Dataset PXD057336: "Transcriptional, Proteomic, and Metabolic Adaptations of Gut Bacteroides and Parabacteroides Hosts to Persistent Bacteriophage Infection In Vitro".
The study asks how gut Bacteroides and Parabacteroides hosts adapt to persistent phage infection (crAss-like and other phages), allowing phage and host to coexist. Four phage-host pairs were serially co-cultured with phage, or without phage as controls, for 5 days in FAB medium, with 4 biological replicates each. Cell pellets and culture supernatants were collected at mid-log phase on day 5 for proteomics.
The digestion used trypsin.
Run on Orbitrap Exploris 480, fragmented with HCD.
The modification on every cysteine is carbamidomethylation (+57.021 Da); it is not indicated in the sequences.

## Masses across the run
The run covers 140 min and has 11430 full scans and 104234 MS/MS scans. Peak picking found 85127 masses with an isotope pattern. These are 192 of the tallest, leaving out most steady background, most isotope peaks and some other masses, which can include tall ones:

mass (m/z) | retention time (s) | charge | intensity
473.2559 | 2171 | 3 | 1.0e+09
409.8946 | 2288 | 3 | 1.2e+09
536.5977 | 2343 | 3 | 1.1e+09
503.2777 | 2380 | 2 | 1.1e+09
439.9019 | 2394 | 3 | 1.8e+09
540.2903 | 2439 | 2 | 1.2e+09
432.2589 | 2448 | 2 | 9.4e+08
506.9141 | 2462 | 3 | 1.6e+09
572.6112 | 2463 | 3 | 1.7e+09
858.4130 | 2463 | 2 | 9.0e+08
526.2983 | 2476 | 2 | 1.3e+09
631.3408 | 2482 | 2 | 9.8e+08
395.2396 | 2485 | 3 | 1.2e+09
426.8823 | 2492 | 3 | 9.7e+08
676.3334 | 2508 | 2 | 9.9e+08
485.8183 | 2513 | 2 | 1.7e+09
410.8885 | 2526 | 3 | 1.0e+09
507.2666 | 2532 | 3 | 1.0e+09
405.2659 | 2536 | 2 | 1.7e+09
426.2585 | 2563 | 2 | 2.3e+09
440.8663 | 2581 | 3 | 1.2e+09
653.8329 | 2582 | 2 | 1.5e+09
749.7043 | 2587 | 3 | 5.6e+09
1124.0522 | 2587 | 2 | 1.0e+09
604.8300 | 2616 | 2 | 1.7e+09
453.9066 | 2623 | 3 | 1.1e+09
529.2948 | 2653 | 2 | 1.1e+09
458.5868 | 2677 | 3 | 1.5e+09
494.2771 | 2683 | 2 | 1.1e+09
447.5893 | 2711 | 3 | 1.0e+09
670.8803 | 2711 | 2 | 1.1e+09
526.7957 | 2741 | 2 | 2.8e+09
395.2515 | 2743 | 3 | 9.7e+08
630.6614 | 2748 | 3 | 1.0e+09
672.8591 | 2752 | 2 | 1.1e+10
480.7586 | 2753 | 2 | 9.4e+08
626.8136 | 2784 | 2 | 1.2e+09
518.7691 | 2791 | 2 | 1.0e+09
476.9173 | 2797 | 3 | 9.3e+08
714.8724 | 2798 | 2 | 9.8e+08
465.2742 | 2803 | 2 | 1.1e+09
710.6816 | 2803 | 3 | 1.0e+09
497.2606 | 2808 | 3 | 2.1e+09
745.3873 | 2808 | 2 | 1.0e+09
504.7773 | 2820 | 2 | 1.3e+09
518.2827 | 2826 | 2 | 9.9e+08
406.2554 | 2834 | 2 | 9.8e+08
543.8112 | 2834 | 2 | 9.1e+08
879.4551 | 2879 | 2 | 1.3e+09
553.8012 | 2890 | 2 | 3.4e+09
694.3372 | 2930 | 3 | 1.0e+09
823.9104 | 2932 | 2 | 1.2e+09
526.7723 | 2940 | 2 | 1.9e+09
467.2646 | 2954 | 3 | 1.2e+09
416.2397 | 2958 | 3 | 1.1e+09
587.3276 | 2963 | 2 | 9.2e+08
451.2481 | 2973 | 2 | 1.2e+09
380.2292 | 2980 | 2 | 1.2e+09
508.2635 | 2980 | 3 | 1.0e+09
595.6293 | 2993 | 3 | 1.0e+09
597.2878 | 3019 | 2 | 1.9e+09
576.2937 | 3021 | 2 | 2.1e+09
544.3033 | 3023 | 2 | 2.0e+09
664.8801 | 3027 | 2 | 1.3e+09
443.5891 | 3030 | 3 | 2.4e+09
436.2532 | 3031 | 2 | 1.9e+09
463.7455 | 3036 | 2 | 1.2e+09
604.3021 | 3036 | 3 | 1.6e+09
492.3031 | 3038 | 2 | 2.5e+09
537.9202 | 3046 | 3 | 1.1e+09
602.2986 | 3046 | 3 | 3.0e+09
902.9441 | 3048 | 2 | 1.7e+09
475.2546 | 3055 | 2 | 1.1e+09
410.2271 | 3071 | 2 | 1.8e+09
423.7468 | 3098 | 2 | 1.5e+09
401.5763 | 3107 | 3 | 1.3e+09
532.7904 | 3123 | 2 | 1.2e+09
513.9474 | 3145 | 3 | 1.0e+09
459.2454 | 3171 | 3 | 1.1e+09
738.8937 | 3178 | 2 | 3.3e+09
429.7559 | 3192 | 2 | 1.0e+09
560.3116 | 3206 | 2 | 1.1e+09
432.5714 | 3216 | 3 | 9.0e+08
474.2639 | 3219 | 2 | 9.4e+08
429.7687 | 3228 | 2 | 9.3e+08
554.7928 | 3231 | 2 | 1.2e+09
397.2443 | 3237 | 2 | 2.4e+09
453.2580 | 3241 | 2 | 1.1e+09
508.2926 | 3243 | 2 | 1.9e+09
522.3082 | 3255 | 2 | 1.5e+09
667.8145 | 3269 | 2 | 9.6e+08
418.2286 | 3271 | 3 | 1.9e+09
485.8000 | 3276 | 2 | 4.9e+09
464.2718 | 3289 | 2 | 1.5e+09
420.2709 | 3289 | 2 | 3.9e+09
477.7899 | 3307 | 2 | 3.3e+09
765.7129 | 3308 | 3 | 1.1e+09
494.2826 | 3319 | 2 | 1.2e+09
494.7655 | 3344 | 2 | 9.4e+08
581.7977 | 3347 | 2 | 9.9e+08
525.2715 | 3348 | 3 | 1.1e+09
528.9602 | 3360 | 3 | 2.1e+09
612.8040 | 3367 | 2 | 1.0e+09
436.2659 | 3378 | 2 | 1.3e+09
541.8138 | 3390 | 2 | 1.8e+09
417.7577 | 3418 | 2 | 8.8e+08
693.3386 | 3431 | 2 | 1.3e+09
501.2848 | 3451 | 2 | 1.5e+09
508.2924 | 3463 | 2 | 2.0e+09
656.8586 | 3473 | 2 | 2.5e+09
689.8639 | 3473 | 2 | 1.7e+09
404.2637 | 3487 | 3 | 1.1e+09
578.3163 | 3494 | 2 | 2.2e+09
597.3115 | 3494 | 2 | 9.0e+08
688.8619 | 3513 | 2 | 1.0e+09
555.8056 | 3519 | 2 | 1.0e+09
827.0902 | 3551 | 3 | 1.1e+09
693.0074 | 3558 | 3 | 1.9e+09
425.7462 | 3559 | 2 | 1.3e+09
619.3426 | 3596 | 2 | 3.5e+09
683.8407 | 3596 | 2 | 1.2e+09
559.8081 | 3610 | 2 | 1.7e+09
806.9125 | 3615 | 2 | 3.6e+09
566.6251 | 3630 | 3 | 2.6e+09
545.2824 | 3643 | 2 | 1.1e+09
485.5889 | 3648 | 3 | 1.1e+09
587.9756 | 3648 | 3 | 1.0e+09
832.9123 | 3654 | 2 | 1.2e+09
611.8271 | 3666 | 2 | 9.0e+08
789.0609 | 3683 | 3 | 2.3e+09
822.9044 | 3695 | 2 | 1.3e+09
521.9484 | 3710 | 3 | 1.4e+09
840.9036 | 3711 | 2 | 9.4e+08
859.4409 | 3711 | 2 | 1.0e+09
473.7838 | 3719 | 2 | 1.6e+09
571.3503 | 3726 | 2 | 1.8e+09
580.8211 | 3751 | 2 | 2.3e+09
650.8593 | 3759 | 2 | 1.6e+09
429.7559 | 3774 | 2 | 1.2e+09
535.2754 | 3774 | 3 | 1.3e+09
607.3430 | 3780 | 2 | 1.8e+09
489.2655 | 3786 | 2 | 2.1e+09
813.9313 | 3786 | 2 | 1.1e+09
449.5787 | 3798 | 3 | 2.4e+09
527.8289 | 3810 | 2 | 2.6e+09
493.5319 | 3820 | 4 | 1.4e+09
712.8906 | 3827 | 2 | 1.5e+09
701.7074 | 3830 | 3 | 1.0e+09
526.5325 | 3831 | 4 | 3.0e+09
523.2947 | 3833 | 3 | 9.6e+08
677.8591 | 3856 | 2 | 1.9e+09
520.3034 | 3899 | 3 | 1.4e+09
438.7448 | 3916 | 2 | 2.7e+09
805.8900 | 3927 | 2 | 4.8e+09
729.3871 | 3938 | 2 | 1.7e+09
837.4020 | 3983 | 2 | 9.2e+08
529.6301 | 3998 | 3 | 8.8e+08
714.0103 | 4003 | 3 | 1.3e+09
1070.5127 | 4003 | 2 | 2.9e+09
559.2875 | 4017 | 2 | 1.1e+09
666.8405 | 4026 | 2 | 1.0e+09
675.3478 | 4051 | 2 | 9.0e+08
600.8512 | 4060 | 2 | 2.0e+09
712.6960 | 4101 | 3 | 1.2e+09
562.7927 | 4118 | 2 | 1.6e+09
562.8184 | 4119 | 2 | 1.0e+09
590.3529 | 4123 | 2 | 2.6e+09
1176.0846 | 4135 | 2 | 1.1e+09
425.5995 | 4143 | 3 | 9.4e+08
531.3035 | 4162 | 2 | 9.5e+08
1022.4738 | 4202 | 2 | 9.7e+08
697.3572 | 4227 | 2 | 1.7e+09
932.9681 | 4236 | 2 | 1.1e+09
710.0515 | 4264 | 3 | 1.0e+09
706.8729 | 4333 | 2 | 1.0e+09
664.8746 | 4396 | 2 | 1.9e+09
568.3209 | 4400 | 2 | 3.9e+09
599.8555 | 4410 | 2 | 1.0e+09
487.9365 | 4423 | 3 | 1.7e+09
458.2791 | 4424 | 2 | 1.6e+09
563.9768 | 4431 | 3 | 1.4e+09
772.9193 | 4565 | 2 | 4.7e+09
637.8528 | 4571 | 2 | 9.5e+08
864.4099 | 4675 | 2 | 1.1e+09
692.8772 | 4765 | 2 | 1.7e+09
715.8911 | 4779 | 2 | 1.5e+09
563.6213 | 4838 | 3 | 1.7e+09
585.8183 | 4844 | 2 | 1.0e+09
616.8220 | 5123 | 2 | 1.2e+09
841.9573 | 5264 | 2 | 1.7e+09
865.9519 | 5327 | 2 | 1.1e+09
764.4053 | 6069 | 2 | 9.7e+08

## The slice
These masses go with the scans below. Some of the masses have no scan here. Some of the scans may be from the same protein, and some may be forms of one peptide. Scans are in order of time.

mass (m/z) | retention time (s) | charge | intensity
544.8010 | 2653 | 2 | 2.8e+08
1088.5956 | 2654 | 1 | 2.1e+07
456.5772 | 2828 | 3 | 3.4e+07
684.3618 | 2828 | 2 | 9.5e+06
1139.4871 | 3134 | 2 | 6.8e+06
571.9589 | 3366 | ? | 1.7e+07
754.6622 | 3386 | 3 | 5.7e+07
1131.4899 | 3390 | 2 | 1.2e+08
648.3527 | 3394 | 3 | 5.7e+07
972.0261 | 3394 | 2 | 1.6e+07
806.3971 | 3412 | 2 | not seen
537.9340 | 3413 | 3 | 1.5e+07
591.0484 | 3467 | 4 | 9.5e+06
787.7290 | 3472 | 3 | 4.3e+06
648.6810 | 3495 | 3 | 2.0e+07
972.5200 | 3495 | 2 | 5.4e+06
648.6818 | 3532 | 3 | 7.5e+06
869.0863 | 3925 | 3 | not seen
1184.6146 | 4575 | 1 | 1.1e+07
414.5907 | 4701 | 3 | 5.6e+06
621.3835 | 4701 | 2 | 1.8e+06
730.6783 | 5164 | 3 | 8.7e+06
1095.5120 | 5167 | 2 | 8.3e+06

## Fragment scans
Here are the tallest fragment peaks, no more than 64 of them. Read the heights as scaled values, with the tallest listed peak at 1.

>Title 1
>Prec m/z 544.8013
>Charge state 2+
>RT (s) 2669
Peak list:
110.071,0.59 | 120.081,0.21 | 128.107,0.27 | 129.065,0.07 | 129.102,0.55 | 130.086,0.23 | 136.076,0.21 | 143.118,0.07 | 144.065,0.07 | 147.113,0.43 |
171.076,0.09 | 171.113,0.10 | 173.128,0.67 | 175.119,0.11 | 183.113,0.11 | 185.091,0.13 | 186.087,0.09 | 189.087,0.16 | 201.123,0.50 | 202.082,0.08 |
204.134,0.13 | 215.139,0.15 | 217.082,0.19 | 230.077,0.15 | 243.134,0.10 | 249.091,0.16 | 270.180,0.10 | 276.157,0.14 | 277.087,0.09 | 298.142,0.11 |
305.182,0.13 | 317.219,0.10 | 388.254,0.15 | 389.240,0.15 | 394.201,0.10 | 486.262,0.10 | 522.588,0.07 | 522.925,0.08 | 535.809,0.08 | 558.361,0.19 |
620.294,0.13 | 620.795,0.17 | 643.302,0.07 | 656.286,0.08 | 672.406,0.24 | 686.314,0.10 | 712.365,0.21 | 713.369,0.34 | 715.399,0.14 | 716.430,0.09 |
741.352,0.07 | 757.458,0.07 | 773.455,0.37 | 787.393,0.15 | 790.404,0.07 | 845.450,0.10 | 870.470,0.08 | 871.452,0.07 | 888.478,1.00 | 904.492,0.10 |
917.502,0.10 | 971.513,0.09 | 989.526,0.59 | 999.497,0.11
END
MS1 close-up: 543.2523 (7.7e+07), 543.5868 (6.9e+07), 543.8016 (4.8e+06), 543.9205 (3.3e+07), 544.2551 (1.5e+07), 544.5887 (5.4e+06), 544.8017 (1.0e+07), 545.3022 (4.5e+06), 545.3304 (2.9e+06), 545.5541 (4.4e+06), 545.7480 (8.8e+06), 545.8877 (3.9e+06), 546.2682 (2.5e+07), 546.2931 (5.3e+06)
Proposed peptide: VTDTNGLAAVK
Estimated confidence: confident, 99%
Labelled peaks: 147.11 y1, 317.22 y3, 388.25 y4, 558.36 y6, 672.41 y7, 773.46 y8, 888.48 y9, 989.53 y10, 201.12 b2, 129.10 y1-H2O, 130.09 y1-NH3, 870.47 y9-H2O, 871.45 y9-NH3, 971.51 y10-H2O, 486.26 y10-H2O 2+, 183.11 b2-H2O, 298.14 b3-H2O, 173.13 a2, 143.12 GL-CO internal, 171.11 GL internal, 189.09 TD-CO internal, 217.08 TD internal

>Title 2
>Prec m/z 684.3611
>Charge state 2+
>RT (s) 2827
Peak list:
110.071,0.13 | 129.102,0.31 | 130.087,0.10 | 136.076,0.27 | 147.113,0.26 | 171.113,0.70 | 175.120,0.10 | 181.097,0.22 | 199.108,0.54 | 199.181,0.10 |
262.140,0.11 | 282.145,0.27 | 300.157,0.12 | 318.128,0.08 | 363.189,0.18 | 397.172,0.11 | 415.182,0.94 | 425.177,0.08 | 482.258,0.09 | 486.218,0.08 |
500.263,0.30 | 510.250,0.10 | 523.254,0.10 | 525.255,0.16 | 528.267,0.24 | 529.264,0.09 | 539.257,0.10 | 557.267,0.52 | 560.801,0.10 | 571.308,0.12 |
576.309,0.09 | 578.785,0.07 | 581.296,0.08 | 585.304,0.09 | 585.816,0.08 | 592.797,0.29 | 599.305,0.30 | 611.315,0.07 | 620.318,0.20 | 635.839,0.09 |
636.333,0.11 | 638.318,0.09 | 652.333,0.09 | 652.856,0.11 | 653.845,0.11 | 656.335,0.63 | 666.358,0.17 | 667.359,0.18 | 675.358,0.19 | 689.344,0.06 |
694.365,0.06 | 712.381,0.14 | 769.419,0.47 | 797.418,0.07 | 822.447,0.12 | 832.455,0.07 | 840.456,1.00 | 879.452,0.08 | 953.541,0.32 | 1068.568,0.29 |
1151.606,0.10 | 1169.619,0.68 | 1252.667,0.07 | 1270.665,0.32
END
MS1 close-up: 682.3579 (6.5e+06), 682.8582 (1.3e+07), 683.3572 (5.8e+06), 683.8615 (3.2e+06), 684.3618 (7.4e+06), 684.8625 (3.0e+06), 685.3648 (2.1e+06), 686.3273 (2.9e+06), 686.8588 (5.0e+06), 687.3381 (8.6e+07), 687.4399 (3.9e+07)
Proposed peptide: PTTDIAIVGHTDK
Estimated confidence: confident, 99%
Labelled peaks: 147.11 y1, 262.14 y2, 363.19 y3, 557.27 y5, 656.34 y6, 769.42 y7, 840.46 y8, 953.54 y9, 1068.57 y10, 1169.62 y11, 1270.67 y12, 635.84 y12 2+, 199.11 b2, 300.16 b3, 415.18 b4, 528.27 b5, 599.31 b6, 712.38 b7, 611.32 b12 2+, 129.10 y1-H2O, 130.09 y1-NH3, 539.26 y5-H2O, 822.45 y8-H2O, 1151.61 y11-H2O, 576.31 y11-H2O 2+, 181.10 b2-H2O, 282.15 b3-H2O, 397.17 b4-H2O, 510.25 b5-H2O, 581.30 b6-H2O, 171.11 a2, 571.31 a6, 675.36 parent-H2O 2+, 318.13 TTD internal, 110.07 imm(H)

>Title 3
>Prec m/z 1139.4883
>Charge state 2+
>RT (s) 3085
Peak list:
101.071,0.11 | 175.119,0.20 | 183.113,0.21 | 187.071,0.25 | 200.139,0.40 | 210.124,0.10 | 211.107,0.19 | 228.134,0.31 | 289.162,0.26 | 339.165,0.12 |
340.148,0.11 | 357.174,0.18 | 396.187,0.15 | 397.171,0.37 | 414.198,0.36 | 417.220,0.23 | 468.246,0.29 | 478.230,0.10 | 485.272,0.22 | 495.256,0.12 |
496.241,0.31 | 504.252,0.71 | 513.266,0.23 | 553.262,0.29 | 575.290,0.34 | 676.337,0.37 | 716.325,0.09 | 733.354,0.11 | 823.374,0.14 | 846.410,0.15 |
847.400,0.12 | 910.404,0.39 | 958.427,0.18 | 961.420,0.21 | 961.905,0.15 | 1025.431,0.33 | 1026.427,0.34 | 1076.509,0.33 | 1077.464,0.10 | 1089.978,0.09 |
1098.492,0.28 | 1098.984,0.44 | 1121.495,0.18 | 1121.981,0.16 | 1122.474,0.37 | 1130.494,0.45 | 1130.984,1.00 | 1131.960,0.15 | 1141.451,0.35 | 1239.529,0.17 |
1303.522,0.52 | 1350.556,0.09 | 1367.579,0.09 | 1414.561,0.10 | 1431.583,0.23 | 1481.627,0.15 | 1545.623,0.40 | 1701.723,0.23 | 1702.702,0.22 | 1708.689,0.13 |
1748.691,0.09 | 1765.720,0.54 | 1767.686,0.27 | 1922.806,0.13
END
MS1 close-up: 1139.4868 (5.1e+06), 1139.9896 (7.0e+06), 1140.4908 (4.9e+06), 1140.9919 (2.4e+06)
Proposed peptide: QVEGVGYNQYDDSM(+15.99)TASQNR
Estimated confidence: confident, 99%
Labelled peaks: 175.12 y1, 289.16 y2, 417.22 y3, 504.25 y4, 575.29 y5, 676.34 y6, 823.37 y7, 910.40 y8, 1025.43 y9, 1303.52 y11, 1431.58 y12, 1545.62 y13, 1708.69 y14, 1765.72 y15, 228.13 b2, 357.17 b3, 414.20 b4, 513.27 b5, 733.35 b7, 847.40 b8, 846.41 y8-CH4SO, 1239.53 y11-CH4SO, 1367.58 y12-CH4SO, 1414.56 y12-NH3, 1481.63 y13-CH4SO, 1748.69 y15-NH3, 210.12 b2-H2O, 211.11 b2-NH3, 339.17 b3-H2O, 340.15 b3-NH3, 396.19 b4-H2O, 397.17 b4-NH3, 495.26 b5-H2O, 496.24 b5-NH3, 553.26 b6-NH3, 716.33 b7-NH3, 958.43 b9-NH3, 1121.50 b10-NH3, 1350.56 b12-H2O, 101.07 a1, 200.14 a2, 485.27 a5, 187.07 EG internal, 1026.43 y9 iso1

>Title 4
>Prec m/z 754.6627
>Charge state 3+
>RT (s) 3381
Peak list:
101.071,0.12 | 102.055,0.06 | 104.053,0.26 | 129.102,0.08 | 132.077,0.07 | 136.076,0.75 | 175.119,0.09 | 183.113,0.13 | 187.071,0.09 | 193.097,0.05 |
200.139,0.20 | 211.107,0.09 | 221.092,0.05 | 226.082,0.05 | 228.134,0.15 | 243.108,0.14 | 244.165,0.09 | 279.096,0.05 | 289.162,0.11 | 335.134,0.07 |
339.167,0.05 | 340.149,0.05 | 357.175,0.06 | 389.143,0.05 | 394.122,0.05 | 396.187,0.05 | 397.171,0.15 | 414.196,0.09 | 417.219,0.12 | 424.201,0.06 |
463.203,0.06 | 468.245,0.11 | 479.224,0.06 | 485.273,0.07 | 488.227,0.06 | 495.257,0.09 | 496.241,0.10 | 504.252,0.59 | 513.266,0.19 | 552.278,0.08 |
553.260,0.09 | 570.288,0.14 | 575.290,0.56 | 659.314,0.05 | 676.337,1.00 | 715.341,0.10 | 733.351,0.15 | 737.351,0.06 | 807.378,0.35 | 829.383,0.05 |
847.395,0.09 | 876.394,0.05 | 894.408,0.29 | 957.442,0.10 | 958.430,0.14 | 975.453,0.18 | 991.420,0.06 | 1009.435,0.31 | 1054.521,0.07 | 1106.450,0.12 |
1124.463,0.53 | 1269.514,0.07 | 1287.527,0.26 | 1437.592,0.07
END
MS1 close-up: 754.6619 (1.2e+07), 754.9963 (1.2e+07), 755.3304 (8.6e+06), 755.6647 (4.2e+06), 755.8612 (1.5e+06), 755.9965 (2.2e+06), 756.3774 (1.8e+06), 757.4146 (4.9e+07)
Against scan 3, the neutral mass is about 16.00 Da lighter. Shared peaks include scan 3's b7, b8, y1, y2, y3, y4, y5 and y6. Moved by the same mass: that scan's y7 to 807.38, y8 to 894.41, y9 to 1009.44, y11 to 1287.53.
Proposed peptide: QVEGVGYNQYDDSMTASQNR
Estimated confidence: confident, 99%
Labelled peaks: 175.12 y1, 289.16 y2, 417.22 y3, 504.25 y4, 575.29 y5, 676.34 y6, 807.38 y7, 894.41 y8, 1009.44 y9, 1124.46 y10, 1287.53 y11, 228.13 b2, 357.18 b3, 414.20 b4, 513.27 b5, 570.29 b6, 733.35 b7, 847.40 b8, 975.45 b9, 659.31 y6-NH3, 876.39 y8-H2O, 991.42 y9-H2O, 1106.45 y10-H2O, 1269.51 y11-H2O, 211.11 b2-NH3, 339.17 b3-H2O, 340.15 b3-NH3, 396.19 b4-H2O, 397.17 b4-NH3, 495.26 b5-H2O, 496.24 b5-NH3, 552.28 b6-H2O, 553.26 b6-NH3, 715.34 b7-H2O, 829.38 b8-H2O, 957.44 b9-H2O, 958.43 b9-NH3, 1437.59 b13-H2O, 101.07 a1, 200.14 a2, 485.27 a5, 187.07 EG internal, 193.10 GY-CO internal, 221.09 GY internal, 243.11 NQ internal, 279.10 YD internal, 335.13 GYN internal, 394.12 YDD internal, 102.06 imm(E), 104.05 imm(M), 136.08 imm(Y)

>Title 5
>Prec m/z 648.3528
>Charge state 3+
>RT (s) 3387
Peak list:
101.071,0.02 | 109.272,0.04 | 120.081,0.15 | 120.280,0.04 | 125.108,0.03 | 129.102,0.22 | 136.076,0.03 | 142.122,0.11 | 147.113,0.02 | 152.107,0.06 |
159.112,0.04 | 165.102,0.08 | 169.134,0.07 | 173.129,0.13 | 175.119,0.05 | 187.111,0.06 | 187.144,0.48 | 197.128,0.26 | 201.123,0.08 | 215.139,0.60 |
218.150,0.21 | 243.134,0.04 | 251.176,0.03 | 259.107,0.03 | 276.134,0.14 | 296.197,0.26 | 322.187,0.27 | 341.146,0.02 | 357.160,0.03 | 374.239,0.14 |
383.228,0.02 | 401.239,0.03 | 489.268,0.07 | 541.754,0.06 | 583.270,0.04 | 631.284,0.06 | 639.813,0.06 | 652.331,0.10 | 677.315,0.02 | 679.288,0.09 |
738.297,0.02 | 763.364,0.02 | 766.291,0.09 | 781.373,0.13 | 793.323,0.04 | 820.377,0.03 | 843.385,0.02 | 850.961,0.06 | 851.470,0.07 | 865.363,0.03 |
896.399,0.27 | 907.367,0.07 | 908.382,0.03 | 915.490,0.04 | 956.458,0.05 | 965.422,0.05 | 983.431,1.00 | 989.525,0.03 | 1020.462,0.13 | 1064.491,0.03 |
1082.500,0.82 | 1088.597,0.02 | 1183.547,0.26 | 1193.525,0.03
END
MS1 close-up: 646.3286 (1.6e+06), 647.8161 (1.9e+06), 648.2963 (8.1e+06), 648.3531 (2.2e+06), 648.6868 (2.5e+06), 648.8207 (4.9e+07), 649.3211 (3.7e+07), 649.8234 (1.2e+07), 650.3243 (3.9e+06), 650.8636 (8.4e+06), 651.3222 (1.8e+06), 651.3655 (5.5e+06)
Proposed peptide: IEGAQVEKVTDTNGLAAVK
Estimated confidence: probable, 90%
Labelled peaks: 147.11 y1, 159.11 y3 2+, 251.18 y5 2+, 989.53 y10, 1088.60 y11, 850.96 y17 2+, 915.49 y18 2+, 243.13 b2, 129.10 y1-H2O, 215.14 a2, 101.07 imm(Q), 851.47 y17 2+ iso1

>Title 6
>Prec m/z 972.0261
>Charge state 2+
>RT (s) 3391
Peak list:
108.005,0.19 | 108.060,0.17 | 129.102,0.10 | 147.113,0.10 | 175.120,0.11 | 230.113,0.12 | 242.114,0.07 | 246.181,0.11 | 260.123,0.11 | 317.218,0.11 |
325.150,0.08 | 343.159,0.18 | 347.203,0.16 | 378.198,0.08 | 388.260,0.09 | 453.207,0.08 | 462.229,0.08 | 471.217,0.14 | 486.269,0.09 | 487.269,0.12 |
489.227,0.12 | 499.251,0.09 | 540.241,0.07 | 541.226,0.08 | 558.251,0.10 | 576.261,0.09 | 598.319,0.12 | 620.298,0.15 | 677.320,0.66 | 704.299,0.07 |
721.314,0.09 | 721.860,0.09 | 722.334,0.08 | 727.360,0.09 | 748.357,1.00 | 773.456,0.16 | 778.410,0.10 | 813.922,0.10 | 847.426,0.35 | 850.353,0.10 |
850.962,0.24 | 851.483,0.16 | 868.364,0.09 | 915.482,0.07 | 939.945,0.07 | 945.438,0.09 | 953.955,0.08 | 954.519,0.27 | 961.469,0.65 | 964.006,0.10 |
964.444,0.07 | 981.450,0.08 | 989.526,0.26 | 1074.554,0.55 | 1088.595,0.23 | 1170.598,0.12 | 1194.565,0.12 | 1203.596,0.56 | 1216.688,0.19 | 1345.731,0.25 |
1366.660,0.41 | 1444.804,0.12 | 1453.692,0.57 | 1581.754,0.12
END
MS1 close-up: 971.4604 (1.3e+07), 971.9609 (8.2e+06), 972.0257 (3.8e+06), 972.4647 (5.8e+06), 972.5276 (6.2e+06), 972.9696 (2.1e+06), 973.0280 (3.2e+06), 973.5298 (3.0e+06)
The same neutral mass as scan 5, in a different charge state and at about the same time. The peaks in common include scan 5's y1, y10, y11, y17 2+ and y18 2+.
Proposed peptide: IEGAQVEKVTDTNGLAAVK
Estimated confidence: confident, 99%
Labelled peaks: 147.11 y1, 246.18 y2, 317.22 y3, 388.26 y4, 773.46 y8, 989.53 y10, 1088.60 y11, 1216.69 y12, 1345.73 y13, 1444.80 y14, 850.96 y17 2+, 915.48 y18 2+, 499.25 b5, 598.32 b6, 727.36 b7, 954.52 b9, 1170.60 b11, 721.86 b14 2+, 813.92 b16 2+, 129.10 y1-H2O
Probable co-eluting peptide: TGTTQSYELNVAGGTDATR/2 at m/z 971.46, with 175.12 y1, 260.12 b3, 347.20 y3, 462.23 y4, 489.23 b5, 576.26 b6, 620.30 y6, 677.32 y7, 748.36 y8, 847.43 y9, 868.36 b8, 961.47 y10, 981.45 b9, 1074.55 y11, 1194.57 b11, 1203.60 y12, 1366.66 y13, 1453.69 y14, 1581.75 y15

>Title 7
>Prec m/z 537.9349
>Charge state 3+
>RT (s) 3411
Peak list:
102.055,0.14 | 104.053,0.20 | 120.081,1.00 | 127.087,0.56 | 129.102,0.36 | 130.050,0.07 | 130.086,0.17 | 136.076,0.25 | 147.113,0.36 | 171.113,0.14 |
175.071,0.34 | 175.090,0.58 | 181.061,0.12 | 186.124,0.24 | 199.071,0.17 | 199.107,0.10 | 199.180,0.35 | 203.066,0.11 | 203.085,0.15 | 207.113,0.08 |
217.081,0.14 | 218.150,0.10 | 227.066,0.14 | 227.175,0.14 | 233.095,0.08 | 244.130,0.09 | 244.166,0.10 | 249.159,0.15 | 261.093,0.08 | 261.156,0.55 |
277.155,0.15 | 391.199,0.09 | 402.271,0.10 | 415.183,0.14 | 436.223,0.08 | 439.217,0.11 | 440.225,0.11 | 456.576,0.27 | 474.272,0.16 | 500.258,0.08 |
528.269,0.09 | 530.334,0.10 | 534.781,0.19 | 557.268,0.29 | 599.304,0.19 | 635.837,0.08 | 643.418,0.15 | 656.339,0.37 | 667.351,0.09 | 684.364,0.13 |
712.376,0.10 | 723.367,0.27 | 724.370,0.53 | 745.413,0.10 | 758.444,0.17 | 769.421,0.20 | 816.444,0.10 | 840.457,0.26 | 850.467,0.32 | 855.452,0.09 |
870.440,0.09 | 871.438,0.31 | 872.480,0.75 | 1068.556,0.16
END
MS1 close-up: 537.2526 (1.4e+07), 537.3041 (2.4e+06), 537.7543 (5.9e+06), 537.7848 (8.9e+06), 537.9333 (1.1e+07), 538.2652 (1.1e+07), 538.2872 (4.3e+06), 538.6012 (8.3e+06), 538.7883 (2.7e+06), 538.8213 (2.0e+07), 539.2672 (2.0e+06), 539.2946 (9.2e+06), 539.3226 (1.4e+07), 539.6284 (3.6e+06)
Compared with scan 2, the neutral mass is about 244.08 Da heavier. Shared peaks include scan 2's y1, y5, y6, y7, y8, y10 and y12 2+.
Proposed peptide: EDPTTDIAIVGHTDK
Estimated confidence: confident, 99%
Labelled peaks: 147.11 y1, 557.27 y5, 656.34 y6, 769.42 y7, 840.46 y8, 1068.56 y10, 534.78 y10 2+, 635.84 y12 2+, 684.36 y13 2+, 456.58 y13 3+, 129.10 y1-H2O, 130.09 y1-NH3, 244.13 y2-H2O, 227.07 b2-H2O, 102.06 a1, 217.08 a2, 415.18 DPTT internal, 528.27 PTTDI internal, 599.30 PTTDIA internal
Probable co-eluting peptide: AMNDLQALAK/2 at m/z 537.78, with 203.09 b2, 218.15 y2, 402.27 y4, 530.33 y5, 643.42 y6, 758.44 y7, 872.48 y8

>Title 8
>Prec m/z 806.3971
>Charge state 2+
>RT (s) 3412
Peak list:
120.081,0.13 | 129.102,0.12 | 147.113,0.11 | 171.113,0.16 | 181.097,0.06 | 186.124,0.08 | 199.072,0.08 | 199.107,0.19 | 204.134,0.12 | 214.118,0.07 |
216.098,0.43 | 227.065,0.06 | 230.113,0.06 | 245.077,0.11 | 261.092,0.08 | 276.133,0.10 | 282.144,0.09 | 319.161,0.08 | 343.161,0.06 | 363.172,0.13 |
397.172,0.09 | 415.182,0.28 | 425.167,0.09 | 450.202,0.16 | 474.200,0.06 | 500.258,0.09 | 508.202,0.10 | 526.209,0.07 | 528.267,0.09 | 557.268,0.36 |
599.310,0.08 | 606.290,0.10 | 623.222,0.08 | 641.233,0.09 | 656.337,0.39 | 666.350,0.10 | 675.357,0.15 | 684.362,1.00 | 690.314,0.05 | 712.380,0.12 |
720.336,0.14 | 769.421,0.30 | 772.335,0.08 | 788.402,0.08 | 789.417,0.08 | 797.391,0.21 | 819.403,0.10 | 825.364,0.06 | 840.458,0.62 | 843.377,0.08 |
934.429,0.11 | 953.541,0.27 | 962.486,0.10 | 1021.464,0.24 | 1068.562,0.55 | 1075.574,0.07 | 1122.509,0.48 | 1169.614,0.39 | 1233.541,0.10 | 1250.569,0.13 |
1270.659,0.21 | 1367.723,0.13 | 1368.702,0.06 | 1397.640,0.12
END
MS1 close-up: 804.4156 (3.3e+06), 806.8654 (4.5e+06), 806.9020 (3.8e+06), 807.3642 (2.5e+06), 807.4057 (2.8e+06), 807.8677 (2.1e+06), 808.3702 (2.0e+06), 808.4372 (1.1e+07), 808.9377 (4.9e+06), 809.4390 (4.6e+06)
The same neutral mass as scan 7, at another charge and at about the same time. Recurring here: scan 7's y1, y5, y6, y7, y8, y10 and y13 2+.
Proposed peptide: EDPTTDIAIVGHTDK
Estimated confidence: confident, 99%
Labelled peaks: 147.11 y1, 557.27 y5, 656.34 y6, 769.42 y7, 840.46 y8, 953.54 y9, 1068.56 y10, 1169.61 y11, 1270.66 y12, 1367.72 y13, 684.36 y13 2+, 245.08 b2, 772.34 b7, 843.38 b8, 129.10 y1-H2O, 675.36 y13-H2O 2+, 227.07 b2-H2O, 425.17 b4-H2O, 526.21 b5-H2O, 825.36 b8-H2O, 797.39 parent-H2O 2+, 171.11 PT-CO internal, 181.10 PT-H2O internal, 199.11 PT internal, 415.18 DPTT internal, 528.27 PTTDI internal
Probable co-eluting peptide: TNFQTSDVNGVMDGK/2 at m/z 806.86, with 204.13 y2, 216.10 b2, 319.16 y3, 450.20 y4, 606.29 y6, 720.34 y7, 819.40 y8, 934.43 y9, 1021.46 y10, 1122.51 y11, 1250.57 y12, 1397.64 y13

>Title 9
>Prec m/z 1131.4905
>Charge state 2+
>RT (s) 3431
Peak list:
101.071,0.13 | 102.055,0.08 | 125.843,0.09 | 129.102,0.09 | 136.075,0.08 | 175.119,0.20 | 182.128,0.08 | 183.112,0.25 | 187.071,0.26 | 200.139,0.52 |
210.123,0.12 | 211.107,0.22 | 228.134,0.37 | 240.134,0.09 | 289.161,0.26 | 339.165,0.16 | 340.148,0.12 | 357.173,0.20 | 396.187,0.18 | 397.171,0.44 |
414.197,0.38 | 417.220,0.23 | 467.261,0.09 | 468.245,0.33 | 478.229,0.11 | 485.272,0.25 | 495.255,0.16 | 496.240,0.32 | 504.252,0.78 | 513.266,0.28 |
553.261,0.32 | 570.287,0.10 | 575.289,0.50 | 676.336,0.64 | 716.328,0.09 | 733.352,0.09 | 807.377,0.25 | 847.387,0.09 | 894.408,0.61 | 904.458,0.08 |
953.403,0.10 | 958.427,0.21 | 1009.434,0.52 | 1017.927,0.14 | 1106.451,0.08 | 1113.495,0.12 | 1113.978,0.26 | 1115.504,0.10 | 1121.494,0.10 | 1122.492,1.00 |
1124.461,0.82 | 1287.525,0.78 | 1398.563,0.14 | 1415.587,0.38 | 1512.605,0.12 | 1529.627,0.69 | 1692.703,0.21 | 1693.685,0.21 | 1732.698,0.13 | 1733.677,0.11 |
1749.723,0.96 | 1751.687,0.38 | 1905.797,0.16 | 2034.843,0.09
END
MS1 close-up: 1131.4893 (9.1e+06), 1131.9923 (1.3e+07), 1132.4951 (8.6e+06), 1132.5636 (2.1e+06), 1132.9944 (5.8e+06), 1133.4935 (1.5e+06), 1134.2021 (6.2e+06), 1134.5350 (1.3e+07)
Same neutral mass as scan 4, in a different charge state. Shared peaks include that scan's y4, y5, y6, y7, y8, y9, y10 and y11.
Proposed peptide: QVEGVGYNQYDDSMTASQNR
Estimated confidence: confident, 99%
Labelled peaks: 175.12 y1, 289.16 y2, 417.22 y3, 504.25 y4, 575.29 y5, 676.34 y6, 807.38 y7, 894.41 y8, 1009.43 y9, 1124.46 y10, 1287.53 y11, 1415.59 y12, 1529.63 y13, 1692.70 y14, 1749.72 y15, 1905.80 y17, 953.40 y17 2+, 2034.84 y18, 1017.93 y18 2+, 228.13 b2, 357.17 b3, 414.20 b4, 513.27 b5, 570.29 b6, 733.35 b7, 847.39 b8, 1106.45 y10-H2O, 1398.56 y12-NH3, 1512.61 y13-NH3, 1732.70 y15-NH3, 210.12 b2-H2O, 211.11 b2-NH3, 339.17 b3-H2O, 340.15 b3-NH3, 396.19 b4-H2O, 397.17 b4-NH3, 495.26 b5-H2O, 496.24 b5-NH3, 553.26 b6-NH3, 716.33 b7-NH3, 958.43 b9-NH3, 1121.49 b10-NH3, 101.07 a1, 200.14 a2, 485.27 a5, 1122.49 parent-H2O 2+, 187.07 EG internal, 102.06 imm(E), 136.08 imm(Y)

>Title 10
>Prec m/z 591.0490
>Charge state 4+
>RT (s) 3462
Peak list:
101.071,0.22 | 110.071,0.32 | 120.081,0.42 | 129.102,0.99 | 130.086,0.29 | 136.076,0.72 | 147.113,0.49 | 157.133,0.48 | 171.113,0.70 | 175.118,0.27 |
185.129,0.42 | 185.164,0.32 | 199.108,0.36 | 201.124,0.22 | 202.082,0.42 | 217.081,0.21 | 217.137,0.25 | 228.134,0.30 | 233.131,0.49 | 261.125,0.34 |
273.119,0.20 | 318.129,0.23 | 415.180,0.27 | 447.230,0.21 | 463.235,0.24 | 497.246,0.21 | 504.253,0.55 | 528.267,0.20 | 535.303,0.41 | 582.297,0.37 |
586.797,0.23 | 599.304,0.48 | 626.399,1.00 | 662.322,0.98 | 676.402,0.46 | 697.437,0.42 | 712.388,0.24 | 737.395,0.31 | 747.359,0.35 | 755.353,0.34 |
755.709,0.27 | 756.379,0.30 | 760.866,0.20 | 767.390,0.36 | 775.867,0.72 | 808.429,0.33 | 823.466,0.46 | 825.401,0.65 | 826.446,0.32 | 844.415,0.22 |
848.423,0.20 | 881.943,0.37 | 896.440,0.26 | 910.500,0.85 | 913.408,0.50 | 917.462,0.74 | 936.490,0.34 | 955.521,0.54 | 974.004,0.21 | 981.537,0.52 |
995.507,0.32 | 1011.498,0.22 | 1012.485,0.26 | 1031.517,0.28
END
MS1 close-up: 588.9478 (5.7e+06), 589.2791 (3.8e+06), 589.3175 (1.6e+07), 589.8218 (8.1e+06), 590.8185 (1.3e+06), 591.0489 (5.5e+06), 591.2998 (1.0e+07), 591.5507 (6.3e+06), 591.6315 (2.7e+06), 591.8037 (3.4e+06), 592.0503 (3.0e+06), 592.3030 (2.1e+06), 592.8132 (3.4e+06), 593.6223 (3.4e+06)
Relative to scan 2, this peptide measures about 993.46 Da heavier. Recurring here: that scan's b2, b4, b5, b6, b7 and y1.
Proposed peptide: PTTDIAIVGHTDKVGTYEANMK
Estimated confidence: confident, 99%
Labelled peaks: 147.11 y1, 463.24 y4, 913.41 y8, 1012.49 y9, 747.36 y13 2+, 775.87 y14 2+, 825.40 y15 2+, 881.94 y16 2+, 917.46 y17 2+, 974.00 y18 2+, 1031.52 y19 2+, 199.11 b2, 415.18 b4, 528.27 b5, 599.30 b6, 712.39 b7, 129.10 y1-H2O, 130.09 y1-NH3, 261.13 y2-NH3, 171.11 a2, 586.80 parent-NH3 4+, 318.13 TTD internal, 110.07 imm(H), 136.08 imm(Y)

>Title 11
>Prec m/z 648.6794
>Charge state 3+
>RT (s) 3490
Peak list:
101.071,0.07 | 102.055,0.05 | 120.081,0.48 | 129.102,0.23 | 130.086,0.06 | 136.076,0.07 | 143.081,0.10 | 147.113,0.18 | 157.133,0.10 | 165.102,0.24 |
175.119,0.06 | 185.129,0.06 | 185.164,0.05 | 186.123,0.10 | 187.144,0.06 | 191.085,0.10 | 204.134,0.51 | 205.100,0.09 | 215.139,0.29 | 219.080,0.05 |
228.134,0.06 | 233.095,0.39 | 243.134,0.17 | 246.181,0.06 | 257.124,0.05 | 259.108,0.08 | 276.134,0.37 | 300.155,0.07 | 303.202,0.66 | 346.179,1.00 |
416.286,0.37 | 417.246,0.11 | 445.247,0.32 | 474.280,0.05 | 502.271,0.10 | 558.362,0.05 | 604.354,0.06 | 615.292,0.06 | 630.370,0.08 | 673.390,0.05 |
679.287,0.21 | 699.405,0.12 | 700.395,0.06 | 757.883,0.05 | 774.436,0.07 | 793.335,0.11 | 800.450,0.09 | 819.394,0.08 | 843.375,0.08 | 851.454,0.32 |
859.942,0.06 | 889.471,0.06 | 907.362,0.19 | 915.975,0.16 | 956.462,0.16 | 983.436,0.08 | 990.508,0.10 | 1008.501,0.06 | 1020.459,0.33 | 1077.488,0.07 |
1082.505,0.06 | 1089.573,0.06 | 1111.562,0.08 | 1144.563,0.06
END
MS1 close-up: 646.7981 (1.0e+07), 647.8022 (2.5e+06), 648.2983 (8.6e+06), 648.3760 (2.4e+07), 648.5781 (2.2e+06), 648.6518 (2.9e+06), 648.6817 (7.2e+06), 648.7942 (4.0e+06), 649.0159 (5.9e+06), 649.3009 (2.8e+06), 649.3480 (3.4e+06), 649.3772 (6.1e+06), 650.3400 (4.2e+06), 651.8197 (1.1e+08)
Compared with scan 6, the neutral mass is about 0.98 Da heavier. Shared peaks include that scan's y1 and y2. Moved by the same mass, divided by the ion's charge: that scan's y8 to 774.44, y10 to 990.51, y11 to 1089.57, y17 2+ to 851.45, y18 2+ to 915.98.
Proposed peptide: IEGAQVEKVTDTN(+0.98)GLAAVK
Estimated confidence: confident, 98%
Labelled peaks: 147.11 y1, 246.18 y2, 558.36 y6, 673.39 y7, 774.44 y8, 990.51 y10, 1089.57 y11, 851.45 y17 2+, 915.98 y18 2+, 243.13 b2, 300.16 b3, 129.10 y1-H2O, 130.09 y1-NH3, 215.14 a2, 101.07 imm(Q), 102.06 imm(E)

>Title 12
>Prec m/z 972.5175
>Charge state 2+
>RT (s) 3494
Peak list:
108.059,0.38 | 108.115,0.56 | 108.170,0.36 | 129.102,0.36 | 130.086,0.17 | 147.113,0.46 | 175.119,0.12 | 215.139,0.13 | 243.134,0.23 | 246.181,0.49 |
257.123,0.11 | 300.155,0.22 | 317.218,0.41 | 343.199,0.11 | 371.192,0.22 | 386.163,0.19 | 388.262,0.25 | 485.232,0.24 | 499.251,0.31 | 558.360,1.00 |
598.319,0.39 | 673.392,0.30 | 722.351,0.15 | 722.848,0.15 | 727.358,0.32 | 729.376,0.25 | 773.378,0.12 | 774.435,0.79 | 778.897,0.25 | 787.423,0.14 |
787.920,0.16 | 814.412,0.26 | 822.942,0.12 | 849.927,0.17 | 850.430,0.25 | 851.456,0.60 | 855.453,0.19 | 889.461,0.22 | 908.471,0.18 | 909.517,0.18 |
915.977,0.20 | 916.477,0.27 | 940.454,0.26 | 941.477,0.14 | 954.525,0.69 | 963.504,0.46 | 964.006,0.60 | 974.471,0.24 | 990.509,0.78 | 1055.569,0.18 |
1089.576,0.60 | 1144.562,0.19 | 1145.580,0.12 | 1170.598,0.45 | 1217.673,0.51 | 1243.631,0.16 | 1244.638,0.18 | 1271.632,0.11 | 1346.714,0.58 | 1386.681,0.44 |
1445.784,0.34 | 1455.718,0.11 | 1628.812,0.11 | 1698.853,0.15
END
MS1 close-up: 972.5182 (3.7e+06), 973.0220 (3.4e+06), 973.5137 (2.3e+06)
Same neutral mass as scan 11, at another charge and at about the same time. The peaks in common include that scan's y2, y6, y7, y8, y10, y11, y17 2+ and y18 2+.
Proposed peptide: IEGAQVEKVTDTN(+0.98)GLAAVK
Estimated confidence: confident, 99%
Labelled peaks: 147.11 y1, 246.18 y2, 317.22 y3, 558.36 y6, 673.39 y7, 774.44 y8, 889.46 y9, 990.51 y10, 1089.58 y11, 1217.67 y12, 1346.71 y13, 1445.78 y14, 787.42 y15 2+, 822.94 y16 2+, 851.46 y17 2+, 915.98 y18 2+, 243.13 b2, 300.16 b3, 371.19 b4, 499.25 b5, 598.32 b6, 727.36 b7, 855.45 b8, 954.53 b9, 1055.57 b10, 1170.60 b11, 1386.68 b13, 722.35 b14 2+, 778.90 b15 2+, 814.41 b16 2+, 1698.85 b17, 849.93 b17 2+, 129.10 y1-H2O, 130.09 y1-NH3, 215.14 a2, 343.20 a4, 963.50 parent-H2O 2+, 964.01 parent-NH3 2+, 257.12 GAQ internal, 722.85 b14 2+ iso1, 787.92 y15 2+ iso1, 850.43 b17 2+ iso1, 916.48 y18 2+ iso1

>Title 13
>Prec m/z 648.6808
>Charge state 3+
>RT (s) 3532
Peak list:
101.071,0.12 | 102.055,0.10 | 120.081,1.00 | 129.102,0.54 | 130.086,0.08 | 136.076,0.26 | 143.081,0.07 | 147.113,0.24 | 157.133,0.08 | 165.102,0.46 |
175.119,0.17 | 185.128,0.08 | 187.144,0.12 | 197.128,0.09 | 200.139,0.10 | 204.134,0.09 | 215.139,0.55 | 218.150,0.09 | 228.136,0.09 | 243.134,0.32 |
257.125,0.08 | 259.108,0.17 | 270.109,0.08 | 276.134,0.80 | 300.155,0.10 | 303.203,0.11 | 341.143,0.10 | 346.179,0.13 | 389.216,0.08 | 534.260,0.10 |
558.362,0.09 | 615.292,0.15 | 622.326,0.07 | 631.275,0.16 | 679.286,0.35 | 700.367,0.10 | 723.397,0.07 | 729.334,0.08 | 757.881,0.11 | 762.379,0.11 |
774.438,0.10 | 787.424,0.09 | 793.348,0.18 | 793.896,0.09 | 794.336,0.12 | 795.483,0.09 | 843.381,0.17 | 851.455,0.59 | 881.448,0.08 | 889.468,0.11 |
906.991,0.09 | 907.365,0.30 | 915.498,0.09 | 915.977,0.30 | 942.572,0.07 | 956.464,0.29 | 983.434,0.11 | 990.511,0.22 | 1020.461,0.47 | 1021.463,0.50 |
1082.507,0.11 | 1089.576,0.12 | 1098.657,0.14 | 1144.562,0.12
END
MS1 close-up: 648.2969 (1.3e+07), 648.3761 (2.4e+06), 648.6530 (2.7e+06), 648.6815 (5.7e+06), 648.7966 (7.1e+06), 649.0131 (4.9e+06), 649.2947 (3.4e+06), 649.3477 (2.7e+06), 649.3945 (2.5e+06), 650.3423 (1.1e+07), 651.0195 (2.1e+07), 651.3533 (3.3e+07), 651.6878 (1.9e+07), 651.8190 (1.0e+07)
The same neutral mass as scan 12, at another charge. Shared peaks include scan 12's y6, y8, y9, y10, y11, y15 2+, y17 2+ and y18 2+.
Proposed peptide: IEGAQVEKVTDTN(+0.98)GLAAVK
Estimated confidence: probable, 95%
Labelled peaks: 147.11 y1, 558.36 y6, 774.44 y8, 889.47 y9, 990.51 y10, 1089.58 y11, 723.40 y14 2+, 787.42 y15 2+, 851.46 y17 2+, 915.98 y18 2+, 243.13 b2, 300.16 b3, 129.10 y1-H2O, 130.09 y1-NH3, 215.14 a2, 257.13 GAQ internal, 101.07 imm(Q), 102.06 imm(E)

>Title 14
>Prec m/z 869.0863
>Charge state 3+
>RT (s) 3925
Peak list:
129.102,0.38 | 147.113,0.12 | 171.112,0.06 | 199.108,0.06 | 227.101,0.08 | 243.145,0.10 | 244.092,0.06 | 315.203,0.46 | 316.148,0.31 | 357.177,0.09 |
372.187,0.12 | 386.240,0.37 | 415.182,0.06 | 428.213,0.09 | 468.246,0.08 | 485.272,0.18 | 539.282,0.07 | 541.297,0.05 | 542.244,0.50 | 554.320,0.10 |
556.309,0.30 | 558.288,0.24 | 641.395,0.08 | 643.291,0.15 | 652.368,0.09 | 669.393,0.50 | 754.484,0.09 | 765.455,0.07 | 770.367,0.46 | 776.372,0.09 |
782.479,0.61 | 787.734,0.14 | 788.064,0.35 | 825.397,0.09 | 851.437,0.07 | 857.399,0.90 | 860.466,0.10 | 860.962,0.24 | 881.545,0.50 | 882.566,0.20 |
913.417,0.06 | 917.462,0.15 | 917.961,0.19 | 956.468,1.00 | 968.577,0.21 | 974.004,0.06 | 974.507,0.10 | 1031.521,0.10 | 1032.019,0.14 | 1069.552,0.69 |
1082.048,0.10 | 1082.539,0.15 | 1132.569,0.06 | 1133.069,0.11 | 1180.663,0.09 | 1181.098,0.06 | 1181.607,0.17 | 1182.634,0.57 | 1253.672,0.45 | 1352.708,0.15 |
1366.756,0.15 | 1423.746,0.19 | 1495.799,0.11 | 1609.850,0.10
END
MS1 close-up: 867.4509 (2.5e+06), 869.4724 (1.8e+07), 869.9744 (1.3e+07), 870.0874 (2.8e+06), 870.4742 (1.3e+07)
Compared with scan 10, the neutral mass is about 244.07 Da heavier. Shared peaks include scan 10's y1, y8, y15 2+, y17 2+, y18 2+ and y19 2+. Shifted by that mass: that scan's b7 to 956.47 (b9 here).
Proposed peptide: EDPTTDIAIVGHTDKVGTYEANMK
Estimated confidence: probable, 90%
Labelled peaks: 147.11 y1, 913.42 y8, 825.40 y15 2+, 917.46 y17 2+, 974.00 y18 2+, 1031.52 y19 2+, 1082.05 y20 2+, 1132.57 y21 2+, 1181.10 y22 2+, 787.73 y22 3+, 956.47 b9, 129.10 y1-H2O, 788.06 y22 3+ iso1, 917.96 y17 2+ iso1, 974.51 y18 2+ iso1, 1032.02 y19 2+ iso1, 1133.07 y21 2+ iso1
Probable co-eluting peptide: KNELALIVSPDGDAPAK/2 at m/z 869.47, with 243.15 b2, 315.20 y3, 372.19 b3, 386.24 y4, 485.27 b4, 556.31 b5, 558.29 y6, 669.39 b6, 770.37 y8, 782.48 b7, 857.40 y9, 881.55 b8, 968.58 b9, 1069.55 y11, 1180.66 b11, 1182.63 y12, 1253.67 y13, 1352.71 b13, 1366.76 y14, 1423.75 b14, 1495.80 y15, 1609.85 y16

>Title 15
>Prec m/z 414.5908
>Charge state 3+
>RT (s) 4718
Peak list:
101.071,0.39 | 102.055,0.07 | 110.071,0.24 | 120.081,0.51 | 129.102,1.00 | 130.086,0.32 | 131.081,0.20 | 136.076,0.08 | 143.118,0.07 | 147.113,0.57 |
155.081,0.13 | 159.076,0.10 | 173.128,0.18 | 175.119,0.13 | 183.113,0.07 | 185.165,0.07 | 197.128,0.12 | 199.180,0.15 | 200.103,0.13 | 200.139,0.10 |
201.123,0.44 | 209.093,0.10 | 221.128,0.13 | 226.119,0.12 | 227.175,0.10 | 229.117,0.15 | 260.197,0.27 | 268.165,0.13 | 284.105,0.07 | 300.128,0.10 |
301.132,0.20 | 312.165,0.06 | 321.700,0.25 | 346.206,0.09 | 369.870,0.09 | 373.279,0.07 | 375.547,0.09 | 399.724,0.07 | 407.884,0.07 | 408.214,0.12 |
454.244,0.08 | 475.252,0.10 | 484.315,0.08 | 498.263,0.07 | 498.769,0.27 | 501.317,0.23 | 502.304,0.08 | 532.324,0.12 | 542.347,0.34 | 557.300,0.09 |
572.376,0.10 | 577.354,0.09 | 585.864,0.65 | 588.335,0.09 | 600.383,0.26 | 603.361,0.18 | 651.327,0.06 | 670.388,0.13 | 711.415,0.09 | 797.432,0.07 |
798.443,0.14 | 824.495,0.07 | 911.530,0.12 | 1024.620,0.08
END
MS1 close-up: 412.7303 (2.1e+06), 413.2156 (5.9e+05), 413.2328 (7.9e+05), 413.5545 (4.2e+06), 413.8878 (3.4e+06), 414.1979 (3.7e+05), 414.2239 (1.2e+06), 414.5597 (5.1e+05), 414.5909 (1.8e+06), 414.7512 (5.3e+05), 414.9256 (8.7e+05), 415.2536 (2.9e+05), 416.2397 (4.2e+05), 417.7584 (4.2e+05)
Proposed peptide: ASLRELAQILK
Estimated confidence: confident, 99%
Labelled peaks: 147.11 y1, 260.20 y2, 373.28 y3, 572.38 y5, 542.35 y9 2+, 585.86 y10 2+, 159.08 b2, 557.30 b5, 670.39 b6, 129.10 y1-H2O, 130.09 y1-NH3, 484.32 y4-NH3, 577.35 y10-NH3 2+, 131.08 a2, 101.07 imm(Q), 102.06 imm(E)

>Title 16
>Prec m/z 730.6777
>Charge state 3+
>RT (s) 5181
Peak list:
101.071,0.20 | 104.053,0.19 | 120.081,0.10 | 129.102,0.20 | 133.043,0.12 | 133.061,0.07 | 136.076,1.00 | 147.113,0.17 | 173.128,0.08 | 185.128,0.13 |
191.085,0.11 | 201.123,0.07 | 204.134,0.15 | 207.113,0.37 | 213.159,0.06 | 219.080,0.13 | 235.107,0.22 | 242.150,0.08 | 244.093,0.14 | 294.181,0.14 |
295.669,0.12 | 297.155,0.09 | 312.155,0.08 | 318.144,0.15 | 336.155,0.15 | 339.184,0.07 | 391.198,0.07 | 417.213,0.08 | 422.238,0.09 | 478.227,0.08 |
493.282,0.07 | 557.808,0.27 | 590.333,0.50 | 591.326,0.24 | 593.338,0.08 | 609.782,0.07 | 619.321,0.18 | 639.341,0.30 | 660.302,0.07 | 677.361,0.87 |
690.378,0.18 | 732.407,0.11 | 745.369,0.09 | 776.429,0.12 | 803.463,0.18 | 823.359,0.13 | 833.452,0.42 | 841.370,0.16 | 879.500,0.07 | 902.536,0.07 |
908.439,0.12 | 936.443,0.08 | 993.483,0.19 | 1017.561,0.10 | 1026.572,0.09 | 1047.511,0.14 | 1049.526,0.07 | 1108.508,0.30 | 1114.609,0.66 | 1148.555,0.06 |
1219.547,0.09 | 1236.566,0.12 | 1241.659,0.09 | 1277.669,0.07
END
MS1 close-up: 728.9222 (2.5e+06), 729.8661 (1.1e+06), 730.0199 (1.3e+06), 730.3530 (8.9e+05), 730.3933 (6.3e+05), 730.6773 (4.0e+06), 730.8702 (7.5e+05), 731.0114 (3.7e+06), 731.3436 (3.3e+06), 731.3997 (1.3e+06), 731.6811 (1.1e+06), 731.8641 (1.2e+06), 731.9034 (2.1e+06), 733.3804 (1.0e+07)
Proposed peptide: AYTVENYLQDCGVSPAQFK
Estimated confidence: confident, 99%
Labelled peaks: 147.11 y1, 294.18 y2, 422.24 y3, 590.33 y5, 295.67 y5 2+, 677.36 y6, 339.18 y6 2+, 776.43 y7, 833.45 y8, 993.48 y9, 1108.51 y10, 1236.57 y11, 235.11 b2, 336.16 b3, 841.37 b7, 129.10 y1-H2O, 1219.55 y11-NH3, 609.78 y11-H2O 2+, 318.14 b3-H2O, 417.21 b4-H2O, 660.30 b6-H2O, 823.36 b7-H2O, 936.44 b8-H2O, 207.11 a2, 173.13 TV-CO internal, 201.12 TV internal, 242.15 LQ internal, 244.09 EN internal, 297.16 PAQ internal, 391.20 NYL internal, 101.07 imm(Q), 120.08 imm(F), 133.04 imm(C(cam)), 136.08 imm(Y)
Probable co-eluting peptide: LAYPDVIVLSSER/2 at m/z 731.40, with 185.13 b2, 478.23 y4, 690.38 y6, 803.46 y7, 1017.56 y9, 1114.61 y10, 1277.67 y11

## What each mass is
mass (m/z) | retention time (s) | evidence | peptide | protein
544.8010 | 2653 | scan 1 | VTDTNGLAAVK | OmpA family protein (A0A414LKV0)
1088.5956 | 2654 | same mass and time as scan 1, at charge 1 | VTDTNGLAAVK | OmpA family protein (A0A414LKV0)
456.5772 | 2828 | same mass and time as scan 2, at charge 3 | PTTDIAIVGHTDK | OmpA family protein (A0A414LKV0)
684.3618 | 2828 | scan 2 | PTTDIAIVGHTDK | OmpA family protein (A0A414LKV0)
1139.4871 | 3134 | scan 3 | QVEGVGYNQYDDSM(+15.99)TASQNR | OmpA family protein (A0A414LKV0)
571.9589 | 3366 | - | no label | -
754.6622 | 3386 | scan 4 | QVEGVGYNQYDDSMTASQNR | OmpA family protein (A0A414LKV0)
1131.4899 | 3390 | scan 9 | QVEGVGYNQYDDSMTASQNR | OmpA family protein (A0A414LKV0)
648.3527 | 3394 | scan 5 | IEGAQVEKVTDTNGLAAVK | OmpA family protein (A0A414LKV0)
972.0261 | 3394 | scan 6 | IEGAQVEKVTDTNGLAAVK | OmpA family protein (A0A414LKV0)
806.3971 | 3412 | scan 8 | EDPTTDIAIVGHTDK | OmpA family protein (A0A414LKV0)
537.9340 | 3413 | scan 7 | EDPTTDIAIVGHTDK | OmpA family protein (A0A414LKV0)
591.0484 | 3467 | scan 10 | PTTDIAIVGHTDKVGTYEANMK | OmpA family protein (A0A414LKV0)
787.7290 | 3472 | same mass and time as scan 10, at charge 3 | PTTDIAIVGHTDKVGTYEANMK | OmpA family protein (A0A414LKV0)
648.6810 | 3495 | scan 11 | IEGAQVEKVTDTN(+0.98)GLAAVK | OmpA family protein (A0A414LKV0)
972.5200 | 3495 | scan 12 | IEGAQVEKVTDTN(+0.98)GLAAVK | OmpA family protein (A0A414LKV0)
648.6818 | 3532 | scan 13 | IEGAQVEKVTDTN(+0.98)GLAAVK | OmpA family protein (A0A414LKV0)
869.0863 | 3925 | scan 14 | EDPTTDIAIVGHTDKVGTYEANMK | OmpA family protein (A0A414LKV0)
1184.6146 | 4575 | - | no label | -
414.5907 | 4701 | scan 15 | ASLRELAQILK | OmpA family protein (A0A414LKV0)
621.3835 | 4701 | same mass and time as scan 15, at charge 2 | ASLRELAQILK | OmpA family protein (A0A414LKV0)
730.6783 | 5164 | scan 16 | AYTVENYLQDCGVSPAQFK | OmpA family protein (A0A414LKV0)
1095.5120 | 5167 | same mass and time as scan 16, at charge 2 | AYTVENYLQDCGVSPAQFK | OmpA family protein (A0A414LKV0)

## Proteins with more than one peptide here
- Scans 1, 2, 3, 4, 5, 6, 7, 8, 9, 10, 11, 12, 13, 14, 15 and 16: 9 peptides of OmpA family protein (DW712_00665, A0A414LKV0, Bacteroides intestinalis). These scans cover residues 86-104, 126-160 and 166-204 of its 224 residues.